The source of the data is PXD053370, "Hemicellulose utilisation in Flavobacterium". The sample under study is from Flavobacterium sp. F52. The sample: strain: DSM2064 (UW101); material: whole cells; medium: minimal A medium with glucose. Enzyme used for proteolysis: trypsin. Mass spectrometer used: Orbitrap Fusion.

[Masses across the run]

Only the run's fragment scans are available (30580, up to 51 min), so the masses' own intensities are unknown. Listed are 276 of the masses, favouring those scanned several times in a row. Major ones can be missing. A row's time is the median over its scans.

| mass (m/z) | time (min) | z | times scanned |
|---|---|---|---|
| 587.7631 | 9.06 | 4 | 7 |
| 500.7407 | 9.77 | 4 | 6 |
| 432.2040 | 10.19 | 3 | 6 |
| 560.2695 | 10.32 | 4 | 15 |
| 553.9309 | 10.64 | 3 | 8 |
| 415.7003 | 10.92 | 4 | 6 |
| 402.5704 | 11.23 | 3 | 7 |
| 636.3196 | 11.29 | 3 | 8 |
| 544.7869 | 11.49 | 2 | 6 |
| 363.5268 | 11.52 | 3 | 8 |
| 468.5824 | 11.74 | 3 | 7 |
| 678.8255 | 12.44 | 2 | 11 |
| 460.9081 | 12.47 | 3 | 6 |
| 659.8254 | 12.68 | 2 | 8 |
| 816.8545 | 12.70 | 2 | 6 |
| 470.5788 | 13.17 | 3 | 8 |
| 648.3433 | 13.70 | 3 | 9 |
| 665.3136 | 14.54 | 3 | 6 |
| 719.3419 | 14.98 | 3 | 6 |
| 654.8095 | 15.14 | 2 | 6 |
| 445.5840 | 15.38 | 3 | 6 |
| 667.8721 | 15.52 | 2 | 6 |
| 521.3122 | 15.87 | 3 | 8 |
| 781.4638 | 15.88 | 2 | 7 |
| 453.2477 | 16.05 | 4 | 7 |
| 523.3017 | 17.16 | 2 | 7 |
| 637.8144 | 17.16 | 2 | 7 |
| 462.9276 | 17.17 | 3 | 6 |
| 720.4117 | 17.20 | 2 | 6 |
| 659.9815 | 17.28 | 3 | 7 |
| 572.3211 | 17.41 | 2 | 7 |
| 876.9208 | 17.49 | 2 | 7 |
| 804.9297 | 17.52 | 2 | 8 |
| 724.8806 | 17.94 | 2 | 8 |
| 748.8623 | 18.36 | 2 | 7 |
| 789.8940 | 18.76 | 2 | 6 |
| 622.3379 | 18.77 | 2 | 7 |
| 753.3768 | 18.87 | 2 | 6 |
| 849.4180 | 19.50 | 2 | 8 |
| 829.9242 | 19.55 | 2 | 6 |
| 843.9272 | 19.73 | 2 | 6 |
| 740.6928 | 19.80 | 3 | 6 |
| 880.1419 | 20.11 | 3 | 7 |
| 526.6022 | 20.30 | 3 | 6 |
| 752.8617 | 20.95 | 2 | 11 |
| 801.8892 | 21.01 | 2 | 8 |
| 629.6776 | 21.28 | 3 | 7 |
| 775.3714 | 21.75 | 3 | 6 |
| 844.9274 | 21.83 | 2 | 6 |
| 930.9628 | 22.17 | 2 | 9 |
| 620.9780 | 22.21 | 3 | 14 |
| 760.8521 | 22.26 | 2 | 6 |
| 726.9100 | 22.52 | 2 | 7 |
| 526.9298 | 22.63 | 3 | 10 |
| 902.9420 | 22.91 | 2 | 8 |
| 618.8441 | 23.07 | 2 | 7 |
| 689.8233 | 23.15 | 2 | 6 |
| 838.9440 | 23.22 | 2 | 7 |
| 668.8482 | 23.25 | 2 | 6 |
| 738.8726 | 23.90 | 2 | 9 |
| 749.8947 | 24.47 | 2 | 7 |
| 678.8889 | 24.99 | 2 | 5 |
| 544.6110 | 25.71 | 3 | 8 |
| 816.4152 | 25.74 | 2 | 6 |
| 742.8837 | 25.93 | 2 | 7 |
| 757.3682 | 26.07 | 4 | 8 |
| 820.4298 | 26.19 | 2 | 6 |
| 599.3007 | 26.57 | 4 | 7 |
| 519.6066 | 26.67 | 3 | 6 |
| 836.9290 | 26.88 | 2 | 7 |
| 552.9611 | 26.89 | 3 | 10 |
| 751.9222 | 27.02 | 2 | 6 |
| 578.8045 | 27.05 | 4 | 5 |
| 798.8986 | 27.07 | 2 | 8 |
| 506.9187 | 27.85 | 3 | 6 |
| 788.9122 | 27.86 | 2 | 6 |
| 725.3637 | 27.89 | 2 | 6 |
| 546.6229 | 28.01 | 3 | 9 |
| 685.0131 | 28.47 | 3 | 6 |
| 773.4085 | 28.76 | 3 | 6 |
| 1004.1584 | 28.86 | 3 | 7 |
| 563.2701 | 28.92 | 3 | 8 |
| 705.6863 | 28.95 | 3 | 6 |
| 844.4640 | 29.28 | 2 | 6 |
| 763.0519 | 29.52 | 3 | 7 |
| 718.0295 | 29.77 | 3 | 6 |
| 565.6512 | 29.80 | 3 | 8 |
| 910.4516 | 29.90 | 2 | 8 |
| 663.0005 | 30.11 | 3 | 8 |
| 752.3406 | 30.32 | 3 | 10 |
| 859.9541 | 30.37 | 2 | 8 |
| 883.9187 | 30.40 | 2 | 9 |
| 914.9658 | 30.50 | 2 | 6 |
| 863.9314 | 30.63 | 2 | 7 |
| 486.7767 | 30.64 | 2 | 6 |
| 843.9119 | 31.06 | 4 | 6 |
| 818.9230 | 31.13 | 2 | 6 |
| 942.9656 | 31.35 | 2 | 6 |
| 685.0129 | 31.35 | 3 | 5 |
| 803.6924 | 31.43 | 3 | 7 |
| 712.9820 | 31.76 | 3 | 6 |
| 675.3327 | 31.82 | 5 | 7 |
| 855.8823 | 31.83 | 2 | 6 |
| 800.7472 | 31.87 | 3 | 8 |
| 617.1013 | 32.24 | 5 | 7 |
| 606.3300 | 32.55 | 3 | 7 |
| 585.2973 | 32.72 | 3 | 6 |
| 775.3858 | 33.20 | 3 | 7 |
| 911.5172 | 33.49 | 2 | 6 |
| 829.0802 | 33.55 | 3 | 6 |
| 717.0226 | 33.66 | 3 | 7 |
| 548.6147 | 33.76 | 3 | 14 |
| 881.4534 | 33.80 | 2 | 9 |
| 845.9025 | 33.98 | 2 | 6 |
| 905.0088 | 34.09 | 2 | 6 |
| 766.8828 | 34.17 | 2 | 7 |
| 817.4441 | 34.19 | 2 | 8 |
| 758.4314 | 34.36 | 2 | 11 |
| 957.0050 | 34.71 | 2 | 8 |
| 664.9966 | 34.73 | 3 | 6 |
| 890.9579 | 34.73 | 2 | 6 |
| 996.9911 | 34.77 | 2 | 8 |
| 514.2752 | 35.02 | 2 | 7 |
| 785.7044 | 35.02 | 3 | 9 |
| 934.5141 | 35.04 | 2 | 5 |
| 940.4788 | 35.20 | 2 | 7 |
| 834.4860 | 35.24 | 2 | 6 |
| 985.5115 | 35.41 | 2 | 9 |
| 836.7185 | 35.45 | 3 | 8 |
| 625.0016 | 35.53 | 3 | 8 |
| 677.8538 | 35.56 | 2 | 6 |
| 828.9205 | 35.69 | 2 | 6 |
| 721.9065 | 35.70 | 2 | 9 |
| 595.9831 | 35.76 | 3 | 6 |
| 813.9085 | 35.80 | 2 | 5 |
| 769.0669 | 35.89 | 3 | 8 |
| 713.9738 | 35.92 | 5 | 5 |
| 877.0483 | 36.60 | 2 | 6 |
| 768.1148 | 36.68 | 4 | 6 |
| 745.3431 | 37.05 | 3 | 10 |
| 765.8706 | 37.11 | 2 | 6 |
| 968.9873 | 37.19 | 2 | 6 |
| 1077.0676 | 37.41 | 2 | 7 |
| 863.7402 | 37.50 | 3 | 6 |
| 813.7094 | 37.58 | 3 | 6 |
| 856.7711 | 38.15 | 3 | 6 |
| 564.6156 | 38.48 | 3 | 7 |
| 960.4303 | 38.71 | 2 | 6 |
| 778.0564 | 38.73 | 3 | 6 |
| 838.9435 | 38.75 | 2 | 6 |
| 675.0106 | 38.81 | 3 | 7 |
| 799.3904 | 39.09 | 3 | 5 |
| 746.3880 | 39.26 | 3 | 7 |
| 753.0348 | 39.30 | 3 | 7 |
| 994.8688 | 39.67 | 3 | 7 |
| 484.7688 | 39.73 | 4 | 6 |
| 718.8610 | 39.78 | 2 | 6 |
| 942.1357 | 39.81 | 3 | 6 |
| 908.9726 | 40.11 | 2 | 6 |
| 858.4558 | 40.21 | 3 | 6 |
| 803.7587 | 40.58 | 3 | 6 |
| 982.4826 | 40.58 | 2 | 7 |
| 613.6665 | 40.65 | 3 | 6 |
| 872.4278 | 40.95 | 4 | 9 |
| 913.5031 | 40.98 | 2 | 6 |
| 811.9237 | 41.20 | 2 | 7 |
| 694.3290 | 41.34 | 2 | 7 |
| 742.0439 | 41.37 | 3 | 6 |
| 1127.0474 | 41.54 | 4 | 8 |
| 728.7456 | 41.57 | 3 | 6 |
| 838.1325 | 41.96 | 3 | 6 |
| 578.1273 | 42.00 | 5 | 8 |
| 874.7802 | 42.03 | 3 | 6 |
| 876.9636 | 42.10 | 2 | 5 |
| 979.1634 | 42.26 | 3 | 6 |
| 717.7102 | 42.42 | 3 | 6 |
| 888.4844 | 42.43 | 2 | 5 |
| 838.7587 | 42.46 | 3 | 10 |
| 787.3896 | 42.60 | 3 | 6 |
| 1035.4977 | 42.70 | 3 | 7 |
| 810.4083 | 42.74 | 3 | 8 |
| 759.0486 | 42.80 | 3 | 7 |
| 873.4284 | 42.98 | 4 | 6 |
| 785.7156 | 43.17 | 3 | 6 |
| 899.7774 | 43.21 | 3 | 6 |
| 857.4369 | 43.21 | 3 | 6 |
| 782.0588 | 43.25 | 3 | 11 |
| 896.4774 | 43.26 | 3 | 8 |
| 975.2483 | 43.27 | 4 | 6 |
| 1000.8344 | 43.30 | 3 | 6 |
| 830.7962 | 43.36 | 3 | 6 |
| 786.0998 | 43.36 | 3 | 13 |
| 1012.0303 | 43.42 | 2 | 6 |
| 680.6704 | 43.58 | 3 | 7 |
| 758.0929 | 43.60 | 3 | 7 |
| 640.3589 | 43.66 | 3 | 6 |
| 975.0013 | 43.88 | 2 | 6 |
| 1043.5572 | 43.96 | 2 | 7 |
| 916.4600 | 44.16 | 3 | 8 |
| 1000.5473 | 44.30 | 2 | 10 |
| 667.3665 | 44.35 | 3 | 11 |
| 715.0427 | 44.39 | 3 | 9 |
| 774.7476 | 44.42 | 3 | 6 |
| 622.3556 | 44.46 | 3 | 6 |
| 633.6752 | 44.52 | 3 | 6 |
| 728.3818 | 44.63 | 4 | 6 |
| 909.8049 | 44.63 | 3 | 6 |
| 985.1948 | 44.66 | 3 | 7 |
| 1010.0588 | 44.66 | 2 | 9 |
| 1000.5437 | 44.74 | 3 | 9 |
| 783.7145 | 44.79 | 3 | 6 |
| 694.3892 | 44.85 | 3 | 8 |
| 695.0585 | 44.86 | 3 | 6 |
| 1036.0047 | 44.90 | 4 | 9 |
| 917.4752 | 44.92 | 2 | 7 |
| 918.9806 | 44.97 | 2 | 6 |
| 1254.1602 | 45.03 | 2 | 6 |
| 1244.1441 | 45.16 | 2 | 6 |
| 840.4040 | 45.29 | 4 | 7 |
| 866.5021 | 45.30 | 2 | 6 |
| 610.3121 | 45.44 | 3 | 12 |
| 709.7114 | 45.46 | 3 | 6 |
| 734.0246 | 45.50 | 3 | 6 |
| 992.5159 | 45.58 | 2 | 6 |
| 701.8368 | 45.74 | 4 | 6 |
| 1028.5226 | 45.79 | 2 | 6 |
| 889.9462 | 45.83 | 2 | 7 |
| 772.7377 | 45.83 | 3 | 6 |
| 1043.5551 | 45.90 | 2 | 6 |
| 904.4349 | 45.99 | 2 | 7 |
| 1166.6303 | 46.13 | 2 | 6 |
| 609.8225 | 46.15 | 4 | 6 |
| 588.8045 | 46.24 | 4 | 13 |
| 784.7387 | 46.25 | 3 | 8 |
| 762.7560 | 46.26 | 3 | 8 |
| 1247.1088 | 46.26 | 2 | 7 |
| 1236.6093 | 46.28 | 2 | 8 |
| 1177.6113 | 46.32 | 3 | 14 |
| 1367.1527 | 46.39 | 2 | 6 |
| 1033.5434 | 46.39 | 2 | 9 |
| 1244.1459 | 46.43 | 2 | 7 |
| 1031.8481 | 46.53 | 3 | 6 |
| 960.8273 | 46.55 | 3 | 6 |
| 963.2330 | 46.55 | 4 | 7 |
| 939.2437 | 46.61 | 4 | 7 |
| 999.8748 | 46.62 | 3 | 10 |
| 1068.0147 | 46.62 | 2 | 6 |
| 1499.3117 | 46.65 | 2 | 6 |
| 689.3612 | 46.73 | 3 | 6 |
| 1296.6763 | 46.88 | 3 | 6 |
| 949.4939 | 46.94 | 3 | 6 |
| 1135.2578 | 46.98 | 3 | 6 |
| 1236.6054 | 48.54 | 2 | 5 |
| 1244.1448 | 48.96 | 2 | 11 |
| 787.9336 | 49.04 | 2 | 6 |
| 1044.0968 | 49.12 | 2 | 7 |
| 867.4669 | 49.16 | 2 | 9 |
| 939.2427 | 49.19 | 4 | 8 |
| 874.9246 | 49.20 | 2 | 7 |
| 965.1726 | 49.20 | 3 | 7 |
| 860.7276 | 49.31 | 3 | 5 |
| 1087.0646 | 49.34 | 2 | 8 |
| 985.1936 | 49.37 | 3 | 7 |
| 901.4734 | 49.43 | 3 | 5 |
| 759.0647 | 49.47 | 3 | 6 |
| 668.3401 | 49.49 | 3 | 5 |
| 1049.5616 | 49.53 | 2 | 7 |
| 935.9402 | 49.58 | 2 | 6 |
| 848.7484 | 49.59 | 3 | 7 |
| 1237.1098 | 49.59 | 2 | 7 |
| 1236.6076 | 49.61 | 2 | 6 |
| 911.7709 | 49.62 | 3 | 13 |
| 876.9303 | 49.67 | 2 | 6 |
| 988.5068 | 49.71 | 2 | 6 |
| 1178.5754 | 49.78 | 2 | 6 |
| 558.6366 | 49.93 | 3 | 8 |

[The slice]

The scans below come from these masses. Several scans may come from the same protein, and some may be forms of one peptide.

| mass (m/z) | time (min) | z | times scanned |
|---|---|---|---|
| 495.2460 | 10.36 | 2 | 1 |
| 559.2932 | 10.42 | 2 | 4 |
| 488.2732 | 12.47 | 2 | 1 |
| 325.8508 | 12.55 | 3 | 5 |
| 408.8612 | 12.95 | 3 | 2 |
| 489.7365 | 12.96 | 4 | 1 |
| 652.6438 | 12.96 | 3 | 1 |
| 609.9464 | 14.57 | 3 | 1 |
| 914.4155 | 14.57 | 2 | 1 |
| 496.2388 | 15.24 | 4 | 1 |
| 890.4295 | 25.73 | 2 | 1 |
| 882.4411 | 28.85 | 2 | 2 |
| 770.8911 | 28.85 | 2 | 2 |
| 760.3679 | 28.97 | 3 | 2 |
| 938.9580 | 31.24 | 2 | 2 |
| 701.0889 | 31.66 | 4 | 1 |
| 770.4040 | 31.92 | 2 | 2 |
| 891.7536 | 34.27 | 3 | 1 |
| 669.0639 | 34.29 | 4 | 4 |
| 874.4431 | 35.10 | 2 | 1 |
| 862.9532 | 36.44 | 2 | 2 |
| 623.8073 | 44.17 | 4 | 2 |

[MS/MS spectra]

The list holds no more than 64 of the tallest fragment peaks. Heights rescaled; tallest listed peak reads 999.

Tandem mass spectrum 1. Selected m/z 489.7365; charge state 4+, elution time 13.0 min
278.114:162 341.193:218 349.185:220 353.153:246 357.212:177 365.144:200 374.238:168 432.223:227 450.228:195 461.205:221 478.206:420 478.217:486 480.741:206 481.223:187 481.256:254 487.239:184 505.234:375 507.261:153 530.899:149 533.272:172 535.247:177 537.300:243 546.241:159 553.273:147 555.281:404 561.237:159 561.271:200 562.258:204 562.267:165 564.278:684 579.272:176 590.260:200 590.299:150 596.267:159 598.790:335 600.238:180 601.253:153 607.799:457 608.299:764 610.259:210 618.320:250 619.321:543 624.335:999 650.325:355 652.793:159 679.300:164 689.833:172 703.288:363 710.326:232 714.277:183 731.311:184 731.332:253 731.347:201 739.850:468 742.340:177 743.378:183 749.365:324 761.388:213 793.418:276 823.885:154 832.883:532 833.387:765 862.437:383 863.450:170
Putative peptide: KYGETYSHQTHSYNIK
Estimated probability: 0.99
Protein: AraC-type DNA-binding protein (SAMN02927916_0156, A0ABY0M7A3, Flavobacterium anhuiense)
Fragment annotation: y3 +NIK (374.238), y4 +Y (537.300), y5 +S (624.335), y6 +H (761.388), y7 +T (862.437), y9^2+ +HQ (564.278), y10^2+ +S (607.799), y12^2+ +TY (739.850), y14^2+ +GE (832.883), b3 +KYG (349.185), b5 +ET (579.272), b6 +Y (742.340), b12^2+ (710.326), y3-NH3 (357.212), y6-H2O (743.378), y8-NH3^2+ (487.239), y9-H2O^2+ (555.281), y10-H2O^2+ (598.790), y12-NH3^2+ (731.347), y14-H2O^2+ (823.885), b4-NH3 (461.205), b5-H2O (561.271), b5-NH3 (562.258), int. YN (278.114), int. SHQ (353.153), int. SYN (365.144), y14^2+ iso1 (833.387)

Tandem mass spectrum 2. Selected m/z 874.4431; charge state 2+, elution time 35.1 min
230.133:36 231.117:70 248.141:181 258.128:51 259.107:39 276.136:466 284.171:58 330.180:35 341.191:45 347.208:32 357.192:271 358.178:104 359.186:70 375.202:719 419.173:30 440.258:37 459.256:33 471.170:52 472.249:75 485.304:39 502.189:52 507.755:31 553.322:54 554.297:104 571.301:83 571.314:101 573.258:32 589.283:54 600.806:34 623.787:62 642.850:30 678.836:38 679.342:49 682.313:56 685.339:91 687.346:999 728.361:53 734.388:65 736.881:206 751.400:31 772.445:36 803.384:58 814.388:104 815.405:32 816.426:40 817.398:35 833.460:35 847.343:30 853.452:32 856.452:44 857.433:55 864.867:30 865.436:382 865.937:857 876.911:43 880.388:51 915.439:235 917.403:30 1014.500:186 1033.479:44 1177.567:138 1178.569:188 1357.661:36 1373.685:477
Putative peptide: QFVPVYVTENMVGHK
Estimated probability: 0.99
Protein: Small ribosomal subunit protein uS19 (rpsS, A0A1G5J7A3, Flavobacterium anhuiense)
Fragment annotation: y2 +HK (284.171), y3 +G (341.191), y4 +V (440.258), y5 +M (571.301), y6 +N (685.339), y7 +E (814.388), y8 +T (915.439), y9 +V (1014.500), y9^2+ (507.755), y10^2+ +Y (589.283), y12 +PV (1373.685), y12^2+ (687.346), y13^2+ +V (736.881), b2 +QF (276.136), b3 +V (375.202), b4 +P (472.249), b5 +V (571.314), b6 +Y (734.388), b7 +V (833.460), b10 +TEN (1177.567), y12-NH3^2+ (678.836), y13-NH3^2+ (728.361), b2-H2O (258.128), b2-NH3 (259.107), b3-H2O (357.192), b3-NH3 (358.178), b5-H2O (553.322), b5-NH3 (554.297), b7-NH3 (816.426), a2 (248.141), a3 (347.208), precursor-H2O^2+ (865.436), precursor-NH3^2+ (865.937), int. MV (231.117), int. VPVY (459.256), y12-NH3^2+ iso1 (679.342), b10 iso1 (1178.569)

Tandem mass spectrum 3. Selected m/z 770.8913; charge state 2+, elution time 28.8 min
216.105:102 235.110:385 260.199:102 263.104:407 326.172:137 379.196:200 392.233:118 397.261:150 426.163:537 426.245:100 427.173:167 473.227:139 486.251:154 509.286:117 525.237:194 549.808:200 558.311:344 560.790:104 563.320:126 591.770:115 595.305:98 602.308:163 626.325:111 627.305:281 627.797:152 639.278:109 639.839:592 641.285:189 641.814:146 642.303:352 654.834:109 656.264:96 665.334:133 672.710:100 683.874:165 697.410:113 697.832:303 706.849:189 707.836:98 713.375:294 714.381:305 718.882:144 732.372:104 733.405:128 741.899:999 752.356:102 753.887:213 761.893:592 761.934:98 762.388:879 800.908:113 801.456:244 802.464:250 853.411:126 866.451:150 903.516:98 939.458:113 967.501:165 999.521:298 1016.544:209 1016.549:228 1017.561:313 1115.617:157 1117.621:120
Putative peptide: DFYVNTFKEHLK
Estimated probability: 0.99
Protein: a variant or close relative of AraC-type DNA-binding protein (SAMN02927916_0156, A0ABY0M7A3, Flavobacterium anhuiense)
Fragment annotation: y2 +LK (260.199), y3 +H (397.261), y6 +FKE (801.456), y8 +NT (1016.549), y9 +V (1115.617), y9^2+ (558.311), y10^2+ +Y (639.839), y11^2+ +F (713.375), b2 +DF (263.104), b3 +Y (426.163), b4 +V (525.237), b5 +N (639.278), b11^2+ (697.832), y6-H2O^2+ (392.233), y8-NH3 (999.521), y9-NH3^2+ (549.808), a2 (235.110), precursor-H2O^2+ (761.893), precursor-NH3^2+ (762.388), y6 iso1 (802.464)

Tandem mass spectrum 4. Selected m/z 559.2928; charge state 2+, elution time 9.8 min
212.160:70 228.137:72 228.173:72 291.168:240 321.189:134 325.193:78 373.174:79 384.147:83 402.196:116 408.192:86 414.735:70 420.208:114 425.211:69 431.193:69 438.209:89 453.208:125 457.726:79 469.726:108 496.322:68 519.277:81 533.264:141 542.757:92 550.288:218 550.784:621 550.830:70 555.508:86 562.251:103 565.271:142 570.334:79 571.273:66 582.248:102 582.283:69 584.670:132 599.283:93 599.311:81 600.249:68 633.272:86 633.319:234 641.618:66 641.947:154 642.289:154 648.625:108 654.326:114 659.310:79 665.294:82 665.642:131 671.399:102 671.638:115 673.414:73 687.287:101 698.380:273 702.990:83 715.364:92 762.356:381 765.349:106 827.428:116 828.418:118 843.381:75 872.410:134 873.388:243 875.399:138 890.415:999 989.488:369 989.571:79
Putative peptide: KVQENVESGK
Estimated probability: 0.99
Protein: Small ribosomal subunit protein uS19 (rpsS, A0A1G5J7A3, Flavobacterium anhuiense)
Fragment annotation: y3 +SGK (291.168), y4 +E (420.208), y5 +V (519.277), y6 +N (633.319), y7 +E (762.356), y8 +Q (890.415), y9 +V (989.488), b2 +KV (228.173), b5 +QEN (599.311), b6 +V (698.380), b7 +E (827.428), b8^2+ +S (457.726), y4-H2O (402.196), y7-NH3^2+ (373.174), y8-H2O (872.410), y8-NH3 (873.388), b5-NH3 (582.283), precursor-H2O^2+ (550.288), precursor-NH3^2+ (550.784)

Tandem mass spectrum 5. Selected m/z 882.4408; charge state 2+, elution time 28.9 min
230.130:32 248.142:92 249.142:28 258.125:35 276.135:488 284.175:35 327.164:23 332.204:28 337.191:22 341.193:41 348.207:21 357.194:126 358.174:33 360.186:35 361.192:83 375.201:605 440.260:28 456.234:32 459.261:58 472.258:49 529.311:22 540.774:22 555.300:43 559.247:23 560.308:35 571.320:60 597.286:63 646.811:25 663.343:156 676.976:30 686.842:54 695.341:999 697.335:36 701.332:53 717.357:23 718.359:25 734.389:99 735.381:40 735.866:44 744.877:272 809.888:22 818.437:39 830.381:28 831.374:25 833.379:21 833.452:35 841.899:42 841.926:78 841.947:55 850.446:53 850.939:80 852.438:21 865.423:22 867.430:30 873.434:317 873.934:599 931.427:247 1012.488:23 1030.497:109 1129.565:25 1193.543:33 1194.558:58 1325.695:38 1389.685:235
Relative to scan 2, this peptide measures about 16.00 Da heavier. The peaks in common include that scan's b3, b4, b5, b6, b7, y2, y3 and y4. Shifted by that mass, divided by the ion's charge: scan 2's y6 to 701.332, y7 to 830.381, y8 to 931.427, y9 to 1030.497, y10^2+ to 597.286.
Putative peptide: QFVPVYVTENM[Oxidation]VGHK
Estimated probability: 0.99
Protein: Small ribosomal subunit protein uS19 (rpsS, A0A1G5J7A3, Flavobacterium anhuiense)
Fragment annotation: y2 +HK (284.175), y3 +G (341.193), y4 +V (440.260), y6 +NM[Oxidation] (701.332), y7 +E (830.381), y8 +T (931.427), y9 +V (1030.497), y10 +Y (1193.543), y10^2+ (597.286), y11^2+ +V (646.811), y12 +P (1389.685), y12^2+ (695.341), y13^2+ +V (744.877), b2 +QF (276.135), b3 +V (375.201), b4 +P (472.258), b5 +V (571.320), b6 +Y (734.389), b7 +V (833.452), y8-CH4SO (867.430), y9-H2O (1012.488), y10-CH4SO (1129.565), y12-CH4SO^2+ (663.343), y12-NH3^2+ (686.842), y13-H2O^2+ (735.866), y14-NH3^2+ (809.888), b2-H2O (258.125), b3-H2O (357.194), b3-NH3 (358.174), b6-NH3 (717.357), a2 (248.142), precursor-CH4SO^2+ (850.446), precursor-H2O^2+ (873.434), precursor-NH3^2+ (873.934), int. VPVY (459.261), int. PVYVT (560.308)

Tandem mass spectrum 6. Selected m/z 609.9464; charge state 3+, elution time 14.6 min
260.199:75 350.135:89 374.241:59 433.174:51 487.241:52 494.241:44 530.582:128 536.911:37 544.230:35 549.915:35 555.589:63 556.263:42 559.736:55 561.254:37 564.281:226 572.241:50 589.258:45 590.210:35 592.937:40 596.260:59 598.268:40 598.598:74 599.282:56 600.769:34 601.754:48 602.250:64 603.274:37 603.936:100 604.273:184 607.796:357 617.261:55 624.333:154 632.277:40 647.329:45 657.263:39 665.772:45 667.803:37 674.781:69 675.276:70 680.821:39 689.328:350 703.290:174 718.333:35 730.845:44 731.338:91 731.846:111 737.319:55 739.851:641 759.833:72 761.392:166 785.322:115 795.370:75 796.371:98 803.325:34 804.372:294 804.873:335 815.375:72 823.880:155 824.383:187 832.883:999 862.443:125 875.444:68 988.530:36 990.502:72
Relative to scan 1, the neutral mass is about 128.10 Da lighter. Shared peaks include that scan's y3, y5, y6, y7, y9^2+, y10^2+, y12^2+ and y14^2+.
Putative peptide: YGETYSHQTHSYNIK
Estimated probability: 0.99
Protein: AraC-type DNA-binding protein (SAMN02927916_0156, A0ABY0M7A3, Flavobacterium anhuiense)
Fragment annotation: y2 +IK (260.199), y3 +N (374.241), y5 +SY (624.333), y6 +H (761.392), y7 +T (862.443), y8 +Q (990.502), y9^2+ +H (564.281), y10^2+ +S (607.796), y11^2+ +Y (689.328), y12^2+ +T (739.851), y13^2+ +E (804.372), y14^2+ +G (832.883), y14^3+ (555.589), b3 +YGE (350.135), y8-NH3^2+ (487.241), y10-NH3^2+ (599.282), y11-NH3^2+ (680.821), y12-H2O^2+ (730.845), y12-NH3^2+ (731.338), y13-H2O^2+ (795.370), y14-H2O^2+ (823.880), b4-H2O (433.174), precursor-H2O^3+ (603.936), precursor-NH3^3+ (604.273), y12-NH3^2+ iso1 (731.846), y13^2+ iso1 (804.873), y14-H2O^2+ iso1 (824.383)

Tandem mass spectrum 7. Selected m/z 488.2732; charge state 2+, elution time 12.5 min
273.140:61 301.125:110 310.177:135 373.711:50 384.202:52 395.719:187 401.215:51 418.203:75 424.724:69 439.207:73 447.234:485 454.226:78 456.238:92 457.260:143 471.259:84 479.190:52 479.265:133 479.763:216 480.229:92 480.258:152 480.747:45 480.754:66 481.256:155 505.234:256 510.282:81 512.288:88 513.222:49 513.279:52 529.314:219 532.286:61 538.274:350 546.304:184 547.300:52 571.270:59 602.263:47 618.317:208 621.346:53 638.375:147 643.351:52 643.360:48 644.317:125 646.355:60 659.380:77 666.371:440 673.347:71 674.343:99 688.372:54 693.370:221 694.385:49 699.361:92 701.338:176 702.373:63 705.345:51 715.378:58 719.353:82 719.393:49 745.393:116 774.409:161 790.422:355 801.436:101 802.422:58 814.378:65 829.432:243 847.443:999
Putative peptide: KGPFVHYK
Estimated probability: 0.99
Protein: Small ribosomal subunit protein uS19 (rpsS, A0A1G5J7A3, Flavobacterium anhuiense)
Fragment annotation: y2 +YK (310.177), y3 +H (447.234), y4 +V (546.304), y5 +F (693.370), y6 +P (790.422), y6^2+ (395.719), y7 +G (847.443), b5 (529.314), b6 +H (666.371), b7 +Y (829.432), b5-NH3 (512.288), a6 (638.375), a7 (801.436), precursor-H2O^2+ (479.265), precursor-NH3^2+ (479.763), int. FVH (384.202), int. GPFV (401.215), int. PFVH (481.256), int. PFVHY (644.317)

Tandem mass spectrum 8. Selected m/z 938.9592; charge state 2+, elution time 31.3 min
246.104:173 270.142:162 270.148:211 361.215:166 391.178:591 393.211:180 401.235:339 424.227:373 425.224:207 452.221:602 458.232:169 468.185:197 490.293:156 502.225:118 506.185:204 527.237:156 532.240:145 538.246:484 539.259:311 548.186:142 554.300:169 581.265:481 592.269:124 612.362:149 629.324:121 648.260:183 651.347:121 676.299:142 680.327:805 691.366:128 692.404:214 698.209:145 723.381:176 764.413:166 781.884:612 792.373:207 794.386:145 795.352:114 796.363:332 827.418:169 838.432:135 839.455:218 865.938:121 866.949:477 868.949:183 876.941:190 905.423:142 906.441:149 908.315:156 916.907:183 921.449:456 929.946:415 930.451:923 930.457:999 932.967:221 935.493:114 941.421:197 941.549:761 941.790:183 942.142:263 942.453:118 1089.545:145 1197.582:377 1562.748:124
Putative peptide: GSGLHEVDFDQFEIKR
Estimated probability: 0.99
Protein: AraC-type DNA-binding protein (SAMN02927916_0156, A0ABY0M7A3, Flavobacterium anhuiense)
Fragment annotation: y5 (692.404), y7 +DQ (935.493), y9 +DF (1197.582), y12 +HEV (1562.748), y12^2+ (781.884), y13^2+ +L (838.432), y14^2+ +G (866.949), b5 (452.221), b6 +E (581.265), b7 +V (680.327), b8 +D (795.352), a5 (424.227), precursor-H2O^2+ (929.946), precursor-NH3^2+ (930.451), int. DFDQ (506.185)

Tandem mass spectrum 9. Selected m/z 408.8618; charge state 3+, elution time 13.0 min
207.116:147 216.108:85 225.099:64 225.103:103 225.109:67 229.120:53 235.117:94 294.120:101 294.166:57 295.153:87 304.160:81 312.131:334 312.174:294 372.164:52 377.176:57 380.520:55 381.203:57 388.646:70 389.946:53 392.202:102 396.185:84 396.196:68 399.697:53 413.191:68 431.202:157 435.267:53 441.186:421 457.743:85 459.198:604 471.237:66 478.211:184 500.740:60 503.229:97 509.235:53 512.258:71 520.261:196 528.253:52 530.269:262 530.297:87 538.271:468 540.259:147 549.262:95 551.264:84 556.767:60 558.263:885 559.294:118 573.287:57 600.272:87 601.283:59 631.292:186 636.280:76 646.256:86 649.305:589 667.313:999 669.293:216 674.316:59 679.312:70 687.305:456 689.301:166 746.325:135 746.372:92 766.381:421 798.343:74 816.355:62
Putative peptide: SHSFVEEPHR
Estimated probability: 0.98
Protein: AraC-type DNA-binding protein (SAMN02927916_0156, A0ABY0M7A3, Flavobacterium anhuiense)
Fragment annotation: y2 +HR (312.174), y4 +EP (538.271), y5 +E (667.313), y6 +V (766.381), y8^2+ +SF (500.740), b2 +SH (225.099), b3 +S (312.131), b4 +F (459.198), b5 +V (558.263), b6 +E (687.305), b7 +E (816.355), y2-H2O (294.166), y2-NH3 (295.153), y3-NH3 (392.202), y4-H2O (520.261), y5-H2O (649.305), b3-H2O (294.120), b4-H2O (441.186), b5-H2O (540.259), b6-H2O (669.293), b7-H2O (798.343), a4 (431.202), a5 (530.269), int. PH (235.117), int. HSF (372.164), int. HSFV (471.237)

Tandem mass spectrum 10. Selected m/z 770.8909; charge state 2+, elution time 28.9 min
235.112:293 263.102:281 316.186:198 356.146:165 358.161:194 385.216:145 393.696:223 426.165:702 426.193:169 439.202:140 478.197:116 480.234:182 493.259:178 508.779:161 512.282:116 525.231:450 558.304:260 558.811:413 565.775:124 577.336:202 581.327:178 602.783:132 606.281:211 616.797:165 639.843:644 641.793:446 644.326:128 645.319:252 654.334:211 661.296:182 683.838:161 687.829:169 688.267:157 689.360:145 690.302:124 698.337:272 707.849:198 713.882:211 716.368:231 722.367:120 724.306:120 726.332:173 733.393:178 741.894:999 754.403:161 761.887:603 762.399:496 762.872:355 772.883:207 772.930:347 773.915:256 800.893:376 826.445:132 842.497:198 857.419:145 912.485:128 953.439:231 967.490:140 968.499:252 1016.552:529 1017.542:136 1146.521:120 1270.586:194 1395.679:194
The same precursor as scan 3 and at about the same time. Shared peaks include that scan's b2, b3, b4, y8 and y10^2+.
Putative peptide: DFYVNTFKEHLK
Estimated probability: 0.90
Protein: a variant or close relative of AraC-type DNA-binding protein (SAMN02927916_0156, A0ABY0M7A3, Flavobacterium anhuiense)
Fragment annotation: y8 (1016.552), y8^2+ (508.779), y10^2+ +YV (639.843), b2 +DF (263.102), b3 +Y (426.165), b4 +V (525.231), precursor-H2O^2+ (761.887)

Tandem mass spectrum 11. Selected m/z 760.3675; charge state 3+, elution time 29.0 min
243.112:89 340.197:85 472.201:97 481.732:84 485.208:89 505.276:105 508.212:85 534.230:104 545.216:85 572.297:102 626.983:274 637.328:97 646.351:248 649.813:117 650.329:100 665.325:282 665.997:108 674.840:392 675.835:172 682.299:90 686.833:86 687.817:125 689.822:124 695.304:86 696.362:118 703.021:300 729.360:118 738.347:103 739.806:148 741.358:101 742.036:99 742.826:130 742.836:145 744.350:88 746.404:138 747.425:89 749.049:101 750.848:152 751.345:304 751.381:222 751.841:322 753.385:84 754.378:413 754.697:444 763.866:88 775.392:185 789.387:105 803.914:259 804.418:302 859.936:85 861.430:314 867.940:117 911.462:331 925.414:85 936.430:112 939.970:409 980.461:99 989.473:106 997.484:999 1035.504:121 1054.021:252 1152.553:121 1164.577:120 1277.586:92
Putative peptide: GDIDGSQVAHVYYVEKDIDR
Estimated probability: 0.99
Protein: 3'-5' exonuclease related to the exonuclease domain of PolB (BB050_01706, A0AAC9D3D0, Flavobacterium anhuiense)
Fragment annotation: y5 (646.351), y6 +E (775.392), y10^2+ (650.329), y12^2+ +AH (754.378), y13^2+ +V (803.914), y14^2+ +Q (867.940), y15^2+ +S (911.462), y16^2+ +G (939.970), y17^2+ +D (997.484), y17^3+ (665.325), y18^2+ +I (1054.021), y18^3+ (703.021), y19^3+ +D (741.358), b6 (545.216), b14-NH3^2+ (744.350), precursor-NH3^3+ (754.697), y13^2+ iso1 (804.418)

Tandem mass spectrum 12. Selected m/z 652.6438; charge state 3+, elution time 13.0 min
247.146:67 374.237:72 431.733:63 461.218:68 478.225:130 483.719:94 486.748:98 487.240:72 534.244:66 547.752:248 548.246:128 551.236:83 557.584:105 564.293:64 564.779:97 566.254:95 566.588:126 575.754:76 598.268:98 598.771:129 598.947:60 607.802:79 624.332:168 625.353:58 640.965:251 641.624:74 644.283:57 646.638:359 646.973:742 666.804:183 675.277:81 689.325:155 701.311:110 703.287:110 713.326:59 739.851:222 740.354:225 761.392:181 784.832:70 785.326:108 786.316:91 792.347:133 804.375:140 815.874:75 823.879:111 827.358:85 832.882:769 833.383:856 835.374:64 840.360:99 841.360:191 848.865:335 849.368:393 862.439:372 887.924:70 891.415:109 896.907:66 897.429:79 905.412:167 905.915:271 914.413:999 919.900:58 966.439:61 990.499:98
Same neutral mass as scan 1, at another charge and at about the same time. The peaks in common include scan 1's y3, y5, y6, y7, y10^2+, y12^2+ and y14^2+.
Putative peptide: KYGETYSHQTHSYNIK
Estimated probability: 0.99
Protein: AraC-type DNA-binding protein (SAMN02927916_0156, A0ABY0M7A3, Flavobacterium anhuiense)
Fragment annotation: y3 +NIK (374.237), y5 +SY (624.332), y6 +H (761.392), y7 +T (862.439), y7^2+ (431.733), y8 +Q (990.499), y9^2+ +H (564.293), y10^2+ +S (607.802), y11^2+ +Y (689.325), y12^2+ +T (739.851), y13^2+ +E (804.375), y14^2+ +G (832.882), y15^2+ +Y (914.413), b4 (478.225), b8 (966.439), b8^2+ (483.719), b9^2+ +Q (547.752), b10^2+ +T (598.268), b11^2+ +H (666.804), b14^2+ +SYN (848.865), b15^2+ +I (905.412), y8-H2O^2+ (486.748), y8-NH3^2+ (487.240), y14-H2O^2+ (823.879), y15-NH3^2+ (905.915), b12-H2O^2+ (701.311), b14-NH3^2+ (840.360), b15-NH3^2+ (896.907), precursor-H2O^3+ (646.638), precursor-NH3^3+ (646.973), b10^2+ iso1 (598.771), y12^2+ iso1 (740.354), y14^2+ iso1 (833.383), b14^2+ iso1 (849.368)

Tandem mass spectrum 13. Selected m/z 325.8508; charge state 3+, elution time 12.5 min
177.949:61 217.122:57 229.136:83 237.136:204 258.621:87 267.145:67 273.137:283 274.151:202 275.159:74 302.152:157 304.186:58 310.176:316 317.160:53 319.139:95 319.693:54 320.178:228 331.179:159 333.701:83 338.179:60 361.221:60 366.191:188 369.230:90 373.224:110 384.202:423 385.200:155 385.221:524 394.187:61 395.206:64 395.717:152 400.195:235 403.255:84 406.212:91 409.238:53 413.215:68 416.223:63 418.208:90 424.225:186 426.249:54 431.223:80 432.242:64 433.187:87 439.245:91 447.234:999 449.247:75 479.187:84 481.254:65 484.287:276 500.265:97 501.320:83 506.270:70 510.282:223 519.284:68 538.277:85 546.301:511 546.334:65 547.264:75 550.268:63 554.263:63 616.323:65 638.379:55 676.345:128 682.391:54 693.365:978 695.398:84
Same neutral mass as scan 7, in a different charge state and at about the same time. The peaks in common include scan 7's y2, y3, y4, y5 and y6^2+.
Putative peptide: KGPFVHYK
Estimated probability: 0.99
Protein: Small ribosomal subunit protein uS19 (rpsS, A0A1G5J7A3, Flavobacterium anhuiense)
Fragment annotation: y2 +YK (310.176), y3 +H (447.234), y4 +V (546.301), y5 +F (693.365), y6^2+ +P (395.717), y7^2+ +G (424.225), y5-NH3 (676.345), b4-NH3 (413.215), b7-H2O^2+ (406.212), precursor-NH3^3+ (320.178), int. FVH (384.202), int. VHY (400.195), int. PFVH (481.254), int. FVHY (547.264)

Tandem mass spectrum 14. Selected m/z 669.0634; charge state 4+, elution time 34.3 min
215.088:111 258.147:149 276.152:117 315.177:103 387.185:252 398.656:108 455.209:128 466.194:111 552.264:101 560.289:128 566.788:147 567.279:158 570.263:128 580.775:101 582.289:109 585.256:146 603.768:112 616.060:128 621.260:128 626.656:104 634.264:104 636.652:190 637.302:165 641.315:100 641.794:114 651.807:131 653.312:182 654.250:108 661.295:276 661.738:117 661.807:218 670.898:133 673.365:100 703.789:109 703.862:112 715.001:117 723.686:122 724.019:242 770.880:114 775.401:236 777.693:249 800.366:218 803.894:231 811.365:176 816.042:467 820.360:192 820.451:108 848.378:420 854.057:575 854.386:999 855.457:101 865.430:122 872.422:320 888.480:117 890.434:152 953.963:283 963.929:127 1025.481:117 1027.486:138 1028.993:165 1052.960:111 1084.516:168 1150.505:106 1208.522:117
Putative peptide: INDYNFYHSIQNRPEMVFEEK
Estimated probability: 0.99
Protein: AraC-type DNA-binding protein (SAMN02927916_0156, A0ABY0M7A3, Flavobacterium anhuiense)
Fragment annotation: y2 +EK (276.152), y4 +FE (552.264), y13^2+ (803.894), y14^2+ +H (872.422), y15^2+ +Y (953.963), y16^2+ +F (1027.486), y17^2+ +N (1084.516), y18^3+ +Y (777.693), y19^3+ +D (816.042), y20^3+ +N (854.057), y2-H2O (258.147), y3-H2O (387.185), b17-NH3^2+ (1052.960), y20^3+ iso1 (854.386)

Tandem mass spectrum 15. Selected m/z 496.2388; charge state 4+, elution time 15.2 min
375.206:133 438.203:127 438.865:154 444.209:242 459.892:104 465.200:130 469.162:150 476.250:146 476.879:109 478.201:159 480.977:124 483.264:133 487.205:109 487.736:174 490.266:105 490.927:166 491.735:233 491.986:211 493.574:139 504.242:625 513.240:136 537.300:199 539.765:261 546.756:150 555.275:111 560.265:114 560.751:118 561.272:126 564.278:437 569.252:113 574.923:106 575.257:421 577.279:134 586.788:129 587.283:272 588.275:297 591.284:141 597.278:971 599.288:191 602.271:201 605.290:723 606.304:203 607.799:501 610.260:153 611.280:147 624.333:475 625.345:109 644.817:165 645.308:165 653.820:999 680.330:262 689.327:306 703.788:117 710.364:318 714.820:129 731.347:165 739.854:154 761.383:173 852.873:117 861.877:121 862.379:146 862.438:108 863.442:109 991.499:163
Compared with scan 1, this peptide measures about 26.01 Da heavier. Recurring here: that scan's y4, y5, y6, y7, y9^2+, y10^2+ and y12^2+. Shifted by that mass: scan 1's b5 to 605.290.
Putative peptide: [Delta:H(2)C(2)]-KYGETYSHQTHSYNIK
Estimated probability: 0.60
Runners-up: something unlisted (0.40)
Protein: AraC-type DNA-binding protein (SAMN02927916_0156, A0ABY0M7A3, Flavobacterium anhuiense), if the peptide is right
Fragment annotation: y4 (537.300), y5 +S (624.333), y6 +H (761.383), y7 +T (862.438), y9^2+ +HQ (564.278), y10^2+ +S (607.799), y11^2+ +Y (689.327), y11^3+ (459.892), y12^2+ +T (739.854), y12^3+ (493.574), b3 +[Delta:H(2)C(2)]-KYG (375.206), b4 +E (504.242), b5 +T (605.290), b9^2+ (560.751), b10^2+ +T (611.280), b14^2+ (861.877), b14^3+ (574.923), y9-H2O^2+ (555.275), y10-NH3^2+ (599.288), y11-H2O^2+ (680.330), y12-NH3^2+ (731.347), b5-H2O (587.283), b5-NH3 (588.275), b10-H2O^2+ (602.271), b12-NH3^2+ (714.820), b14-H2O^2+ (852.873), a4 (476.250), precursor-H2O^4+ (491.735), precursor-NH3^4+ (491.986), b14^2+ iso1 (862.379), y7 iso1 (863.442)

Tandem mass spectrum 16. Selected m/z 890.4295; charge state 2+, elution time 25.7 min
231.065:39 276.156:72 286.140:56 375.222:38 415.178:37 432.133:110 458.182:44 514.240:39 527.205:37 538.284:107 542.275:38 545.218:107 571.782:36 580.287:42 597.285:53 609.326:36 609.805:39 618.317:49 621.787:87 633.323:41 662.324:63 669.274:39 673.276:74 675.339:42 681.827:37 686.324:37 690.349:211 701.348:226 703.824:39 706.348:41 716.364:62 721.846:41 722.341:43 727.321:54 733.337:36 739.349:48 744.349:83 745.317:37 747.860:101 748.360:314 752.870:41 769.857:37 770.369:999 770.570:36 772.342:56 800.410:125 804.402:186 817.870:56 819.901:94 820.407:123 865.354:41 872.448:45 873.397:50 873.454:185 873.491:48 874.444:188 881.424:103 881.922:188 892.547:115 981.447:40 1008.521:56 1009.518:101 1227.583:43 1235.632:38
Against scan 11, this peptide measures about 499.24 Da lighter. The peaks in common include scan 11's b6. Moved by the same mass, divided by the ion's charge: scan 11's y6 to 276.156 (y2 here), y14^2+ to 618.317 (y10^2+ here), y16^2+ to 690.349 (y12^2+ here), y17^2+ to 747.860 (y13^2+ here), y18^2+ to 804.402 (y14^2+ here).
Putative peptide: GDIDGSQVAHVYYVEK
Estimated probability: 0.99
Protein: 3'-5' exonuclease related to the exonuclease domain of PolB (BB050_01706, A0AAC9D3D0, Flavobacterium anhuiense)
Fragment annotation: y2 +EK (276.156), y3 +V (375.222), y4 +Y (538.284), y5 +Y (701.348), y6 +V (800.410), y8 +AH (1008.521), y10 +QV (1235.632), y10^2+ (618.317), y12^2+ +GS (690.349), y13^2+ +D (747.860), y14^2+ +I (804.402), b3 +GDI (286.140), b5 +DG (458.182), b6 +S (545.218), b7 +Q (673.276), b8 +V (772.342), b12^2+ (621.787), y10-NH3^2+ (609.805), y12-NH3^2+ (681.827), y13-NH3^2+ (739.349), b6-H2O (527.205), b14-NH3^2+ (744.349), precursor-H2O^2+ (881.424), precursor-NH3^2+ (881.922)

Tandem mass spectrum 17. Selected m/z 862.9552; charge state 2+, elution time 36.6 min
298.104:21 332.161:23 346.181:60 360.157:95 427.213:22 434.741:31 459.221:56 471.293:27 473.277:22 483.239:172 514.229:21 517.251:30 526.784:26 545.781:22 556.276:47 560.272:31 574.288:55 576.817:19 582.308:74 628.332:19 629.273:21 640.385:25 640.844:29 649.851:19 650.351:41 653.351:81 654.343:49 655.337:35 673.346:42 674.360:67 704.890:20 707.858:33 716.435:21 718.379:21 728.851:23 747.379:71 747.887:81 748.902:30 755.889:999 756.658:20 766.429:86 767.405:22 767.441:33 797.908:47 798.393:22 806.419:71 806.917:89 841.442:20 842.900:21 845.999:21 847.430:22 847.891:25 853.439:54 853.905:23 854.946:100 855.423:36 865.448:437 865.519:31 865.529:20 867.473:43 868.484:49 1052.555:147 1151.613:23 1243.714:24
Putative peptide: ITPDFVGQTIAVHNGR
Estimated probability: 0.99
Protein: Small ribosomal subunit protein uS19 (rpsS, A0A1G5J7A3, Flavobacterium anhuiense)
Fragment annotation: y3 +NGR (346.181), y4 +H (483.239), y5 +V (582.308), y6 +A (653.351), y7 +I (766.429), y8 +T (867.473), y10 +GQ (1052.555), y10^2+ (526.784), y11 +V (1151.613), y12^2+ +F (649.851), y14^2+ +PD (755.889), y15^2+ +T (806.419), b4 (427.213), b5 +F (574.288), b6 +V (673.346), b14^2+ (747.379), y12-H2O^2+ (640.844), y15-NH3^2+ (797.908), b5-H2O (556.276), b6-H2O (655.337), int. PDF (360.157), int. PDFV (459.221), b14^2+ iso1 (747.887), y15^2+ iso1 (806.917)

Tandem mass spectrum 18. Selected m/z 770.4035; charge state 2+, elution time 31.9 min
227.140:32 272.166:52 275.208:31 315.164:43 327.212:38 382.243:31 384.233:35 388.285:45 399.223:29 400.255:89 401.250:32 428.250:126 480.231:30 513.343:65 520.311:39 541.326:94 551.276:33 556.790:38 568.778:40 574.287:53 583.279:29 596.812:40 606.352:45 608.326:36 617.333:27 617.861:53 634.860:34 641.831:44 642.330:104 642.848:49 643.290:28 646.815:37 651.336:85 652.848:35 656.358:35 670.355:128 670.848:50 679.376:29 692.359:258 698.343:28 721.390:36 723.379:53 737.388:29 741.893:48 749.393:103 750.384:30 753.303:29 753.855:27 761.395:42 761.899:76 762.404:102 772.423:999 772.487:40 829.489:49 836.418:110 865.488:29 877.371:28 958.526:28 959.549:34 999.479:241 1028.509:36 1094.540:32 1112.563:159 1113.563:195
Putative peptide: GVTGILYDDSMLKK
Estimated probability: 0.99
Fragment annotation: y2 +KK (275.208), y3 +L (388.285), y6 +DSM (721.390), y7 +D (836.418), y8 +Y (999.479), y9 +L (1112.563), y9^2+ (556.790), y11^2+ +GI (641.831), y12^2+ +T (692.359), y13^2+ +V (741.893), b4 (315.164), b5 +I (428.250), b6 +L (541.326), y9-H2O (1094.540), a5 (400.255), precursor-H2O^2+ (761.395), precursor-NH3^2+ (761.899), precursor-NH3^2+ iso1 (762.404), y9 iso1 (1113.563)

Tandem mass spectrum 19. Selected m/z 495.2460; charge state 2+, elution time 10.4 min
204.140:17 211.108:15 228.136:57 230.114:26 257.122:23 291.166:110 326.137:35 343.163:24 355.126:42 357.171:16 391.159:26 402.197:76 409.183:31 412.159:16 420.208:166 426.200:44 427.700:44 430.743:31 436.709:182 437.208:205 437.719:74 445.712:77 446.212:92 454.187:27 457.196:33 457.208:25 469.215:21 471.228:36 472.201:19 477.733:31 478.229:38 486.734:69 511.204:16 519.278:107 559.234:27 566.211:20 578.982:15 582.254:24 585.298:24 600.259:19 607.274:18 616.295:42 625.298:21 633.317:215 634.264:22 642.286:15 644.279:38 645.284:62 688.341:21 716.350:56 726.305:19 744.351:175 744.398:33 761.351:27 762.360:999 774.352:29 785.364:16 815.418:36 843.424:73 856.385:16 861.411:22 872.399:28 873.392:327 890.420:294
Compared with scan 4, the neutral mass is about 128.09 Da lighter. The peaks in common include that scan's y3, y4, y5, y6, y7 and y8. Shifted by that mass: scan 4's b5 to 471.228 (b4 here).
Putative peptide: VQENVESGK
Estimated probability: 0.99
Protein: Small ribosomal subunit protein uS19 (rpsS, A0A1G5J7A3, Flavobacterium anhuiense)
Fragment annotation: y3 +SGK (291.166), y4 +E (420.208), y5 +V (519.278), y6 +N (633.317), y7 +E (762.360), y8 +Q (890.420), y8^2+ (445.712), b2 +VQ (228.136), b3 +E (357.171), b4 +N (471.228), y4-H2O (402.197), y6-NH3 (616.295), y7-H2O (744.351), y8-H2O (872.399), y8-NH3 (873.392), y8-H2O^2+ (436.709), y8-NH3^2+ (437.208), b2-NH3 (211.108), b4-NH3 (454.187), precursor-NH3^2+ (486.734), int. ENV (343.163), int. ENVE (472.201)

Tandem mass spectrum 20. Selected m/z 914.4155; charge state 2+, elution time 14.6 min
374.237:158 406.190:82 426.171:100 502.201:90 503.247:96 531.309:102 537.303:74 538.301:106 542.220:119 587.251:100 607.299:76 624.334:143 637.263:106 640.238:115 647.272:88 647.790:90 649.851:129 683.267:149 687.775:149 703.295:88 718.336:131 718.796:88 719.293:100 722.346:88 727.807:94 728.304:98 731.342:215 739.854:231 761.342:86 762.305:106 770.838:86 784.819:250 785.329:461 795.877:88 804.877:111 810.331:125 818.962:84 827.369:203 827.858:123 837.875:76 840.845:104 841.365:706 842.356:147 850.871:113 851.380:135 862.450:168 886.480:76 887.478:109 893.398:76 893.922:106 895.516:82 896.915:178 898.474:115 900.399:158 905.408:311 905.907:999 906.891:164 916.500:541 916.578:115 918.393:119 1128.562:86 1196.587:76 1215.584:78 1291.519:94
The same neutral mass as scan 6, in a different charge state and at about the same time. Recurring here: scan 6's y3, y5, y7 and y12^2+.
Putative peptide: YGETYSHQTHSYNIK
Estimated probability: 0.99
Protein: AraC-type DNA-binding protein (SAMN02927916_0156, A0ABY0M7A3, Flavobacterium anhuiense)
Fragment annotation: y3 +NIK (374.237), y4 +Y (537.303), y5 +S (624.334), y7 +TH (862.450), y12^2+ (739.854), b11 (1291.519), b12^2+ +Y (727.807), b13^2+ +N (784.819), b14^2+ +I (841.365), y5-NH3 (607.299), y10-H2O (1196.587), y12-NH3^2+ (731.342), y13-NH3^2+ (795.877), b6-H2O (683.267), b11-H2O^2+ (637.263), b12-H2O^2+ (718.796), b12-NH3^2+ (719.293), precursor-H2O^2+ (905.408), precursor-NH3^2+ (905.907), int. HSYN (502.201), b12^2+ iso1 (728.304)

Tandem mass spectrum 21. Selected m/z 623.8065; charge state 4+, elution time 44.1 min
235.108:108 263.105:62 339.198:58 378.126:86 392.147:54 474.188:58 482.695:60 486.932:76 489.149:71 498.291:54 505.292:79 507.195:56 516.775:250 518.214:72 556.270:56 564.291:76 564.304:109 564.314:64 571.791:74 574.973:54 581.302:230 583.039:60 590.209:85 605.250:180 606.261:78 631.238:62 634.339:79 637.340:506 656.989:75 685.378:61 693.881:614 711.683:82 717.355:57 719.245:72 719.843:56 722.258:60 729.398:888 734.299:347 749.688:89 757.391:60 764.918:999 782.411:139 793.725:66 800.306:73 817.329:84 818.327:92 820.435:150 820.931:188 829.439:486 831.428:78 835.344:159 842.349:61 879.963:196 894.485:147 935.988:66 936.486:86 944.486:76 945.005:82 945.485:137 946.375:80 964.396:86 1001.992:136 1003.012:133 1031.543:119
Putative peptide: NIDFDETEAAILEHIFEETKK
Estimated probability: 0.99
Fragment annotation: y4 (505.292), y5 +E (634.339), y7 +IF (894.485), y8 +H (1031.543), y10^2+ +LE (637.340), y11^2+ +I (693.881), y12^2+ +A (729.398), y13^2+ +A (764.918), y14^2+ +E (829.439), y15^2+ +T (879.963), y16^2+ +E (944.486), y17^2+ +D (1001.992), y18^3+ +F (717.355), b5 (605.250), b6 +E (734.299), b7 +T (835.344), b8 +E (964.396), y9-H2O^2+ (571.791), y11-NH3^2+ (685.378), y14-H2O^2+ (820.435), y14-NH3^2+ (820.931), b7-H2O (817.329), b7-NH3 (818.327), b8-H2O (946.375), int. DFD (378.126)

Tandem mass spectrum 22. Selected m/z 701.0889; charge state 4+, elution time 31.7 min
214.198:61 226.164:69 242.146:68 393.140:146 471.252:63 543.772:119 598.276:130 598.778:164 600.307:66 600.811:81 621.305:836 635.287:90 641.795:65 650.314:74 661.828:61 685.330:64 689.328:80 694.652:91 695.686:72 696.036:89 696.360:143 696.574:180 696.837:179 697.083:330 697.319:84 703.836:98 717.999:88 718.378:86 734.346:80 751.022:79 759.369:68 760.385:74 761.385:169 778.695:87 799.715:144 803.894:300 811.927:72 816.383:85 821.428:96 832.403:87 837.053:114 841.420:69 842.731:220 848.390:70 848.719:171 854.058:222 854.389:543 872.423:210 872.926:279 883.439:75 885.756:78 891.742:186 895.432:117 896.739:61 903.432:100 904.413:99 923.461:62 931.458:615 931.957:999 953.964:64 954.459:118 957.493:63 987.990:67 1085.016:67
Compared with scan 14, this peptide measures about 128.10 Da heavier. Recurring here: that scan's y13^2+, y14^2+, y15^2+ and y20^3+.
Putative peptide: KINDYNFYHSIQNRPEMVFEEK
Estimated probability: 0.99
Protein: AraC-type DNA-binding protein (SAMN02927916_0156, A0ABY0M7A3, Flavobacterium anhuiense)
Fragment annotation: y11^2+ (703.836), y12^2+ +I (760.385), y13^2+ +S (803.894), y14^2+ +H (872.423), y15^2+ +Y (953.964), y16^3+ +F (685.330), y20^3+ (854.058), y21^3+ +I (891.742), b4 (471.252), b7 +YNF (895.432), b9^2+ +YH (598.276), b10^2+ +S (641.795), b19^3+ (799.715), b20^3+ +E (842.731), b21^3+ +E (885.756), b11-H2O^2+ (689.328), precursor-H2O^4+ (696.574), precursor-NH3^4+ (696.837), int. NDY (393.140), b9^2+ iso1 (598.778), precursor-NH3^4+ iso1 (697.083), y20^3+ iso1 (854.389), y14^2+ iso1 (872.926), y15^2+ iso1 (954.459)

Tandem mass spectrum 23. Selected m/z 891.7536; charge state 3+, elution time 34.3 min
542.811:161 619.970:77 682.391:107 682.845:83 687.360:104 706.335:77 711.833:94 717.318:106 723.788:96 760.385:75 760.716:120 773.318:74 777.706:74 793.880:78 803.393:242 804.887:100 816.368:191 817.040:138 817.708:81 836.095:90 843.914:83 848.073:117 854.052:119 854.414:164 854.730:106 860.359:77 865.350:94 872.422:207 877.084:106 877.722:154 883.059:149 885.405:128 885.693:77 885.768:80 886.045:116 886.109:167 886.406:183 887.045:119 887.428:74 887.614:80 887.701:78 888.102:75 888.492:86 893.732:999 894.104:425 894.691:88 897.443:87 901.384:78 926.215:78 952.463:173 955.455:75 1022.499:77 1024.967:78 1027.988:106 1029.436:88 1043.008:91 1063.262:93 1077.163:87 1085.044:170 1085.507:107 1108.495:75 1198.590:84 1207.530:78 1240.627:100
Relative to scan 22, this peptide measures about 128.09 Da lighter. Shared peaks include scan 22's y12^2+, y14^2+ and y20^3+.
Putative peptide: INDYNFYHSIQNRPEMVFEEK
Estimated probability: 0.60
Runners-up: something unlisted (0.40)
Protein: AraC-type DNA-binding protein (SAMN02927916_0156, A0ABY0M7A3, Flavobacterium anhuiense), if the peptide is right
Fragment annotation: y12^2+ (760.385), y14^2+ +HS (872.422), y20^3+ (854.052)

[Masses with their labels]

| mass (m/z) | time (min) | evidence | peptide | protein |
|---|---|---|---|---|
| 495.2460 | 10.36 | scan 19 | VQENVESGK | rpsS |
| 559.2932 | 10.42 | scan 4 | KVQENVESGK | rpsS |
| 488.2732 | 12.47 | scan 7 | KGPFVHYK | rpsS |
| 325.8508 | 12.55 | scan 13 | KGPFVHYK | rpsS |
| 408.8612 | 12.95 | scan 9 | SHSFVEEPHR | AraC-type DNA-binding protein (A0ABY0M7A3) |
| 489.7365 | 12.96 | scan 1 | KYGETYSHQTHSYNIK | AraC-type DNA-binding protein (A0ABY0M7A3) |
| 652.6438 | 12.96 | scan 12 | KYGETYSHQTHSYNIK | AraC-type DNA-binding protein (A0ABY0M7A3) |
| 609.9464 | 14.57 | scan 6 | YGETYSHQTHSYNIK | AraC-type DNA-binding protein (A0ABY0M7A3) |
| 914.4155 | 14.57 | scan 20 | YGETYSHQTHSYNIK | AraC-type DNA-binding protein (A0ABY0M7A3) |
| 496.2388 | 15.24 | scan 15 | [Delta:H(2)C(2)]-KYGETYSHQTHSYNIK (uncertain) | AraC-type DNA-binding protein (A0ABY0M7A3), if the peptide is right |
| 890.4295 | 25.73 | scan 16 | GDIDGSQVAHVYYVEK | 3'-5' exonuclease related to the exonuclease domain of PolB (A0AAC9D3D0) |
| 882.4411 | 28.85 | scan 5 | QFVPVYVTENM[Oxidation]VGHK | rpsS |
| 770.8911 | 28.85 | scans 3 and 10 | DFYVNTFKEHLK | a variant or close relative of AraC-type DNA-binding protein (A0ABY0M7A3) |
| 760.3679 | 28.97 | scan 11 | GDIDGSQVAHVYYVEKDIDR | 3'-5' exonuclease related to the exonuclease domain of PolB (A0AAC9D3D0) |
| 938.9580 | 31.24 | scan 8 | GSGLHEVDFDQFEIKR | AraC-type DNA-binding protein (A0ABY0M7A3) |
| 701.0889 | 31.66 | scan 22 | KINDYNFYHSIQNRPEMVFEEK | AraC-type DNA-binding protein (A0ABY0M7A3) |
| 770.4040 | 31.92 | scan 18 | GVTGILYDDSMLKK | - |
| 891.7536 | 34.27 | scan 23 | INDYNFYHSIQNRPEMVFEEK (uncertain) | AraC-type DNA-binding protein (A0ABY0M7A3), if the peptide is right |
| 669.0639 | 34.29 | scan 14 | INDYNFYHSIQNRPEMVFEEK | AraC-type DNA-binding protein (A0ABY0M7A3) |
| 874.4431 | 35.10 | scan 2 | QFVPVYVTENMVGHK | rpsS |
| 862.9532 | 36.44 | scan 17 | ITPDFVGQTIAVHNGR | rpsS |
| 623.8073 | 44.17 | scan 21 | NIDFDETEAAILEHIFEETKK | - |

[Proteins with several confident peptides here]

- Scans 1, 3, 6, 8, 9, 10, 12, 14, 20 and 22: 7 peptides of AraC-type DNA-binding protein (SAMN02927916_0156, A0ABY0M7A3, Flavobacterium anhuiense) or of its close relatives. Scans 15 and 23 may belong here too.
- Scans 2, 4, 5, 7, 13, 17 and 19: 5 peptides of Small ribosomal subunit protein uS19 (rpsS, A0A1G5J7A3, Flavobacterium anhuiense). These scans cover residues 7-14, 18-27 and 40-70 of its 92 residues.
- Scans 11 and 16: 2 peptides of 3'-5' exonuclease related to the exonuclease domain of PolB (BB050_01706, A0AAC9D3D0, Flavobacterium anhuiense). These scans cover residues 185-204 of its 237 residues.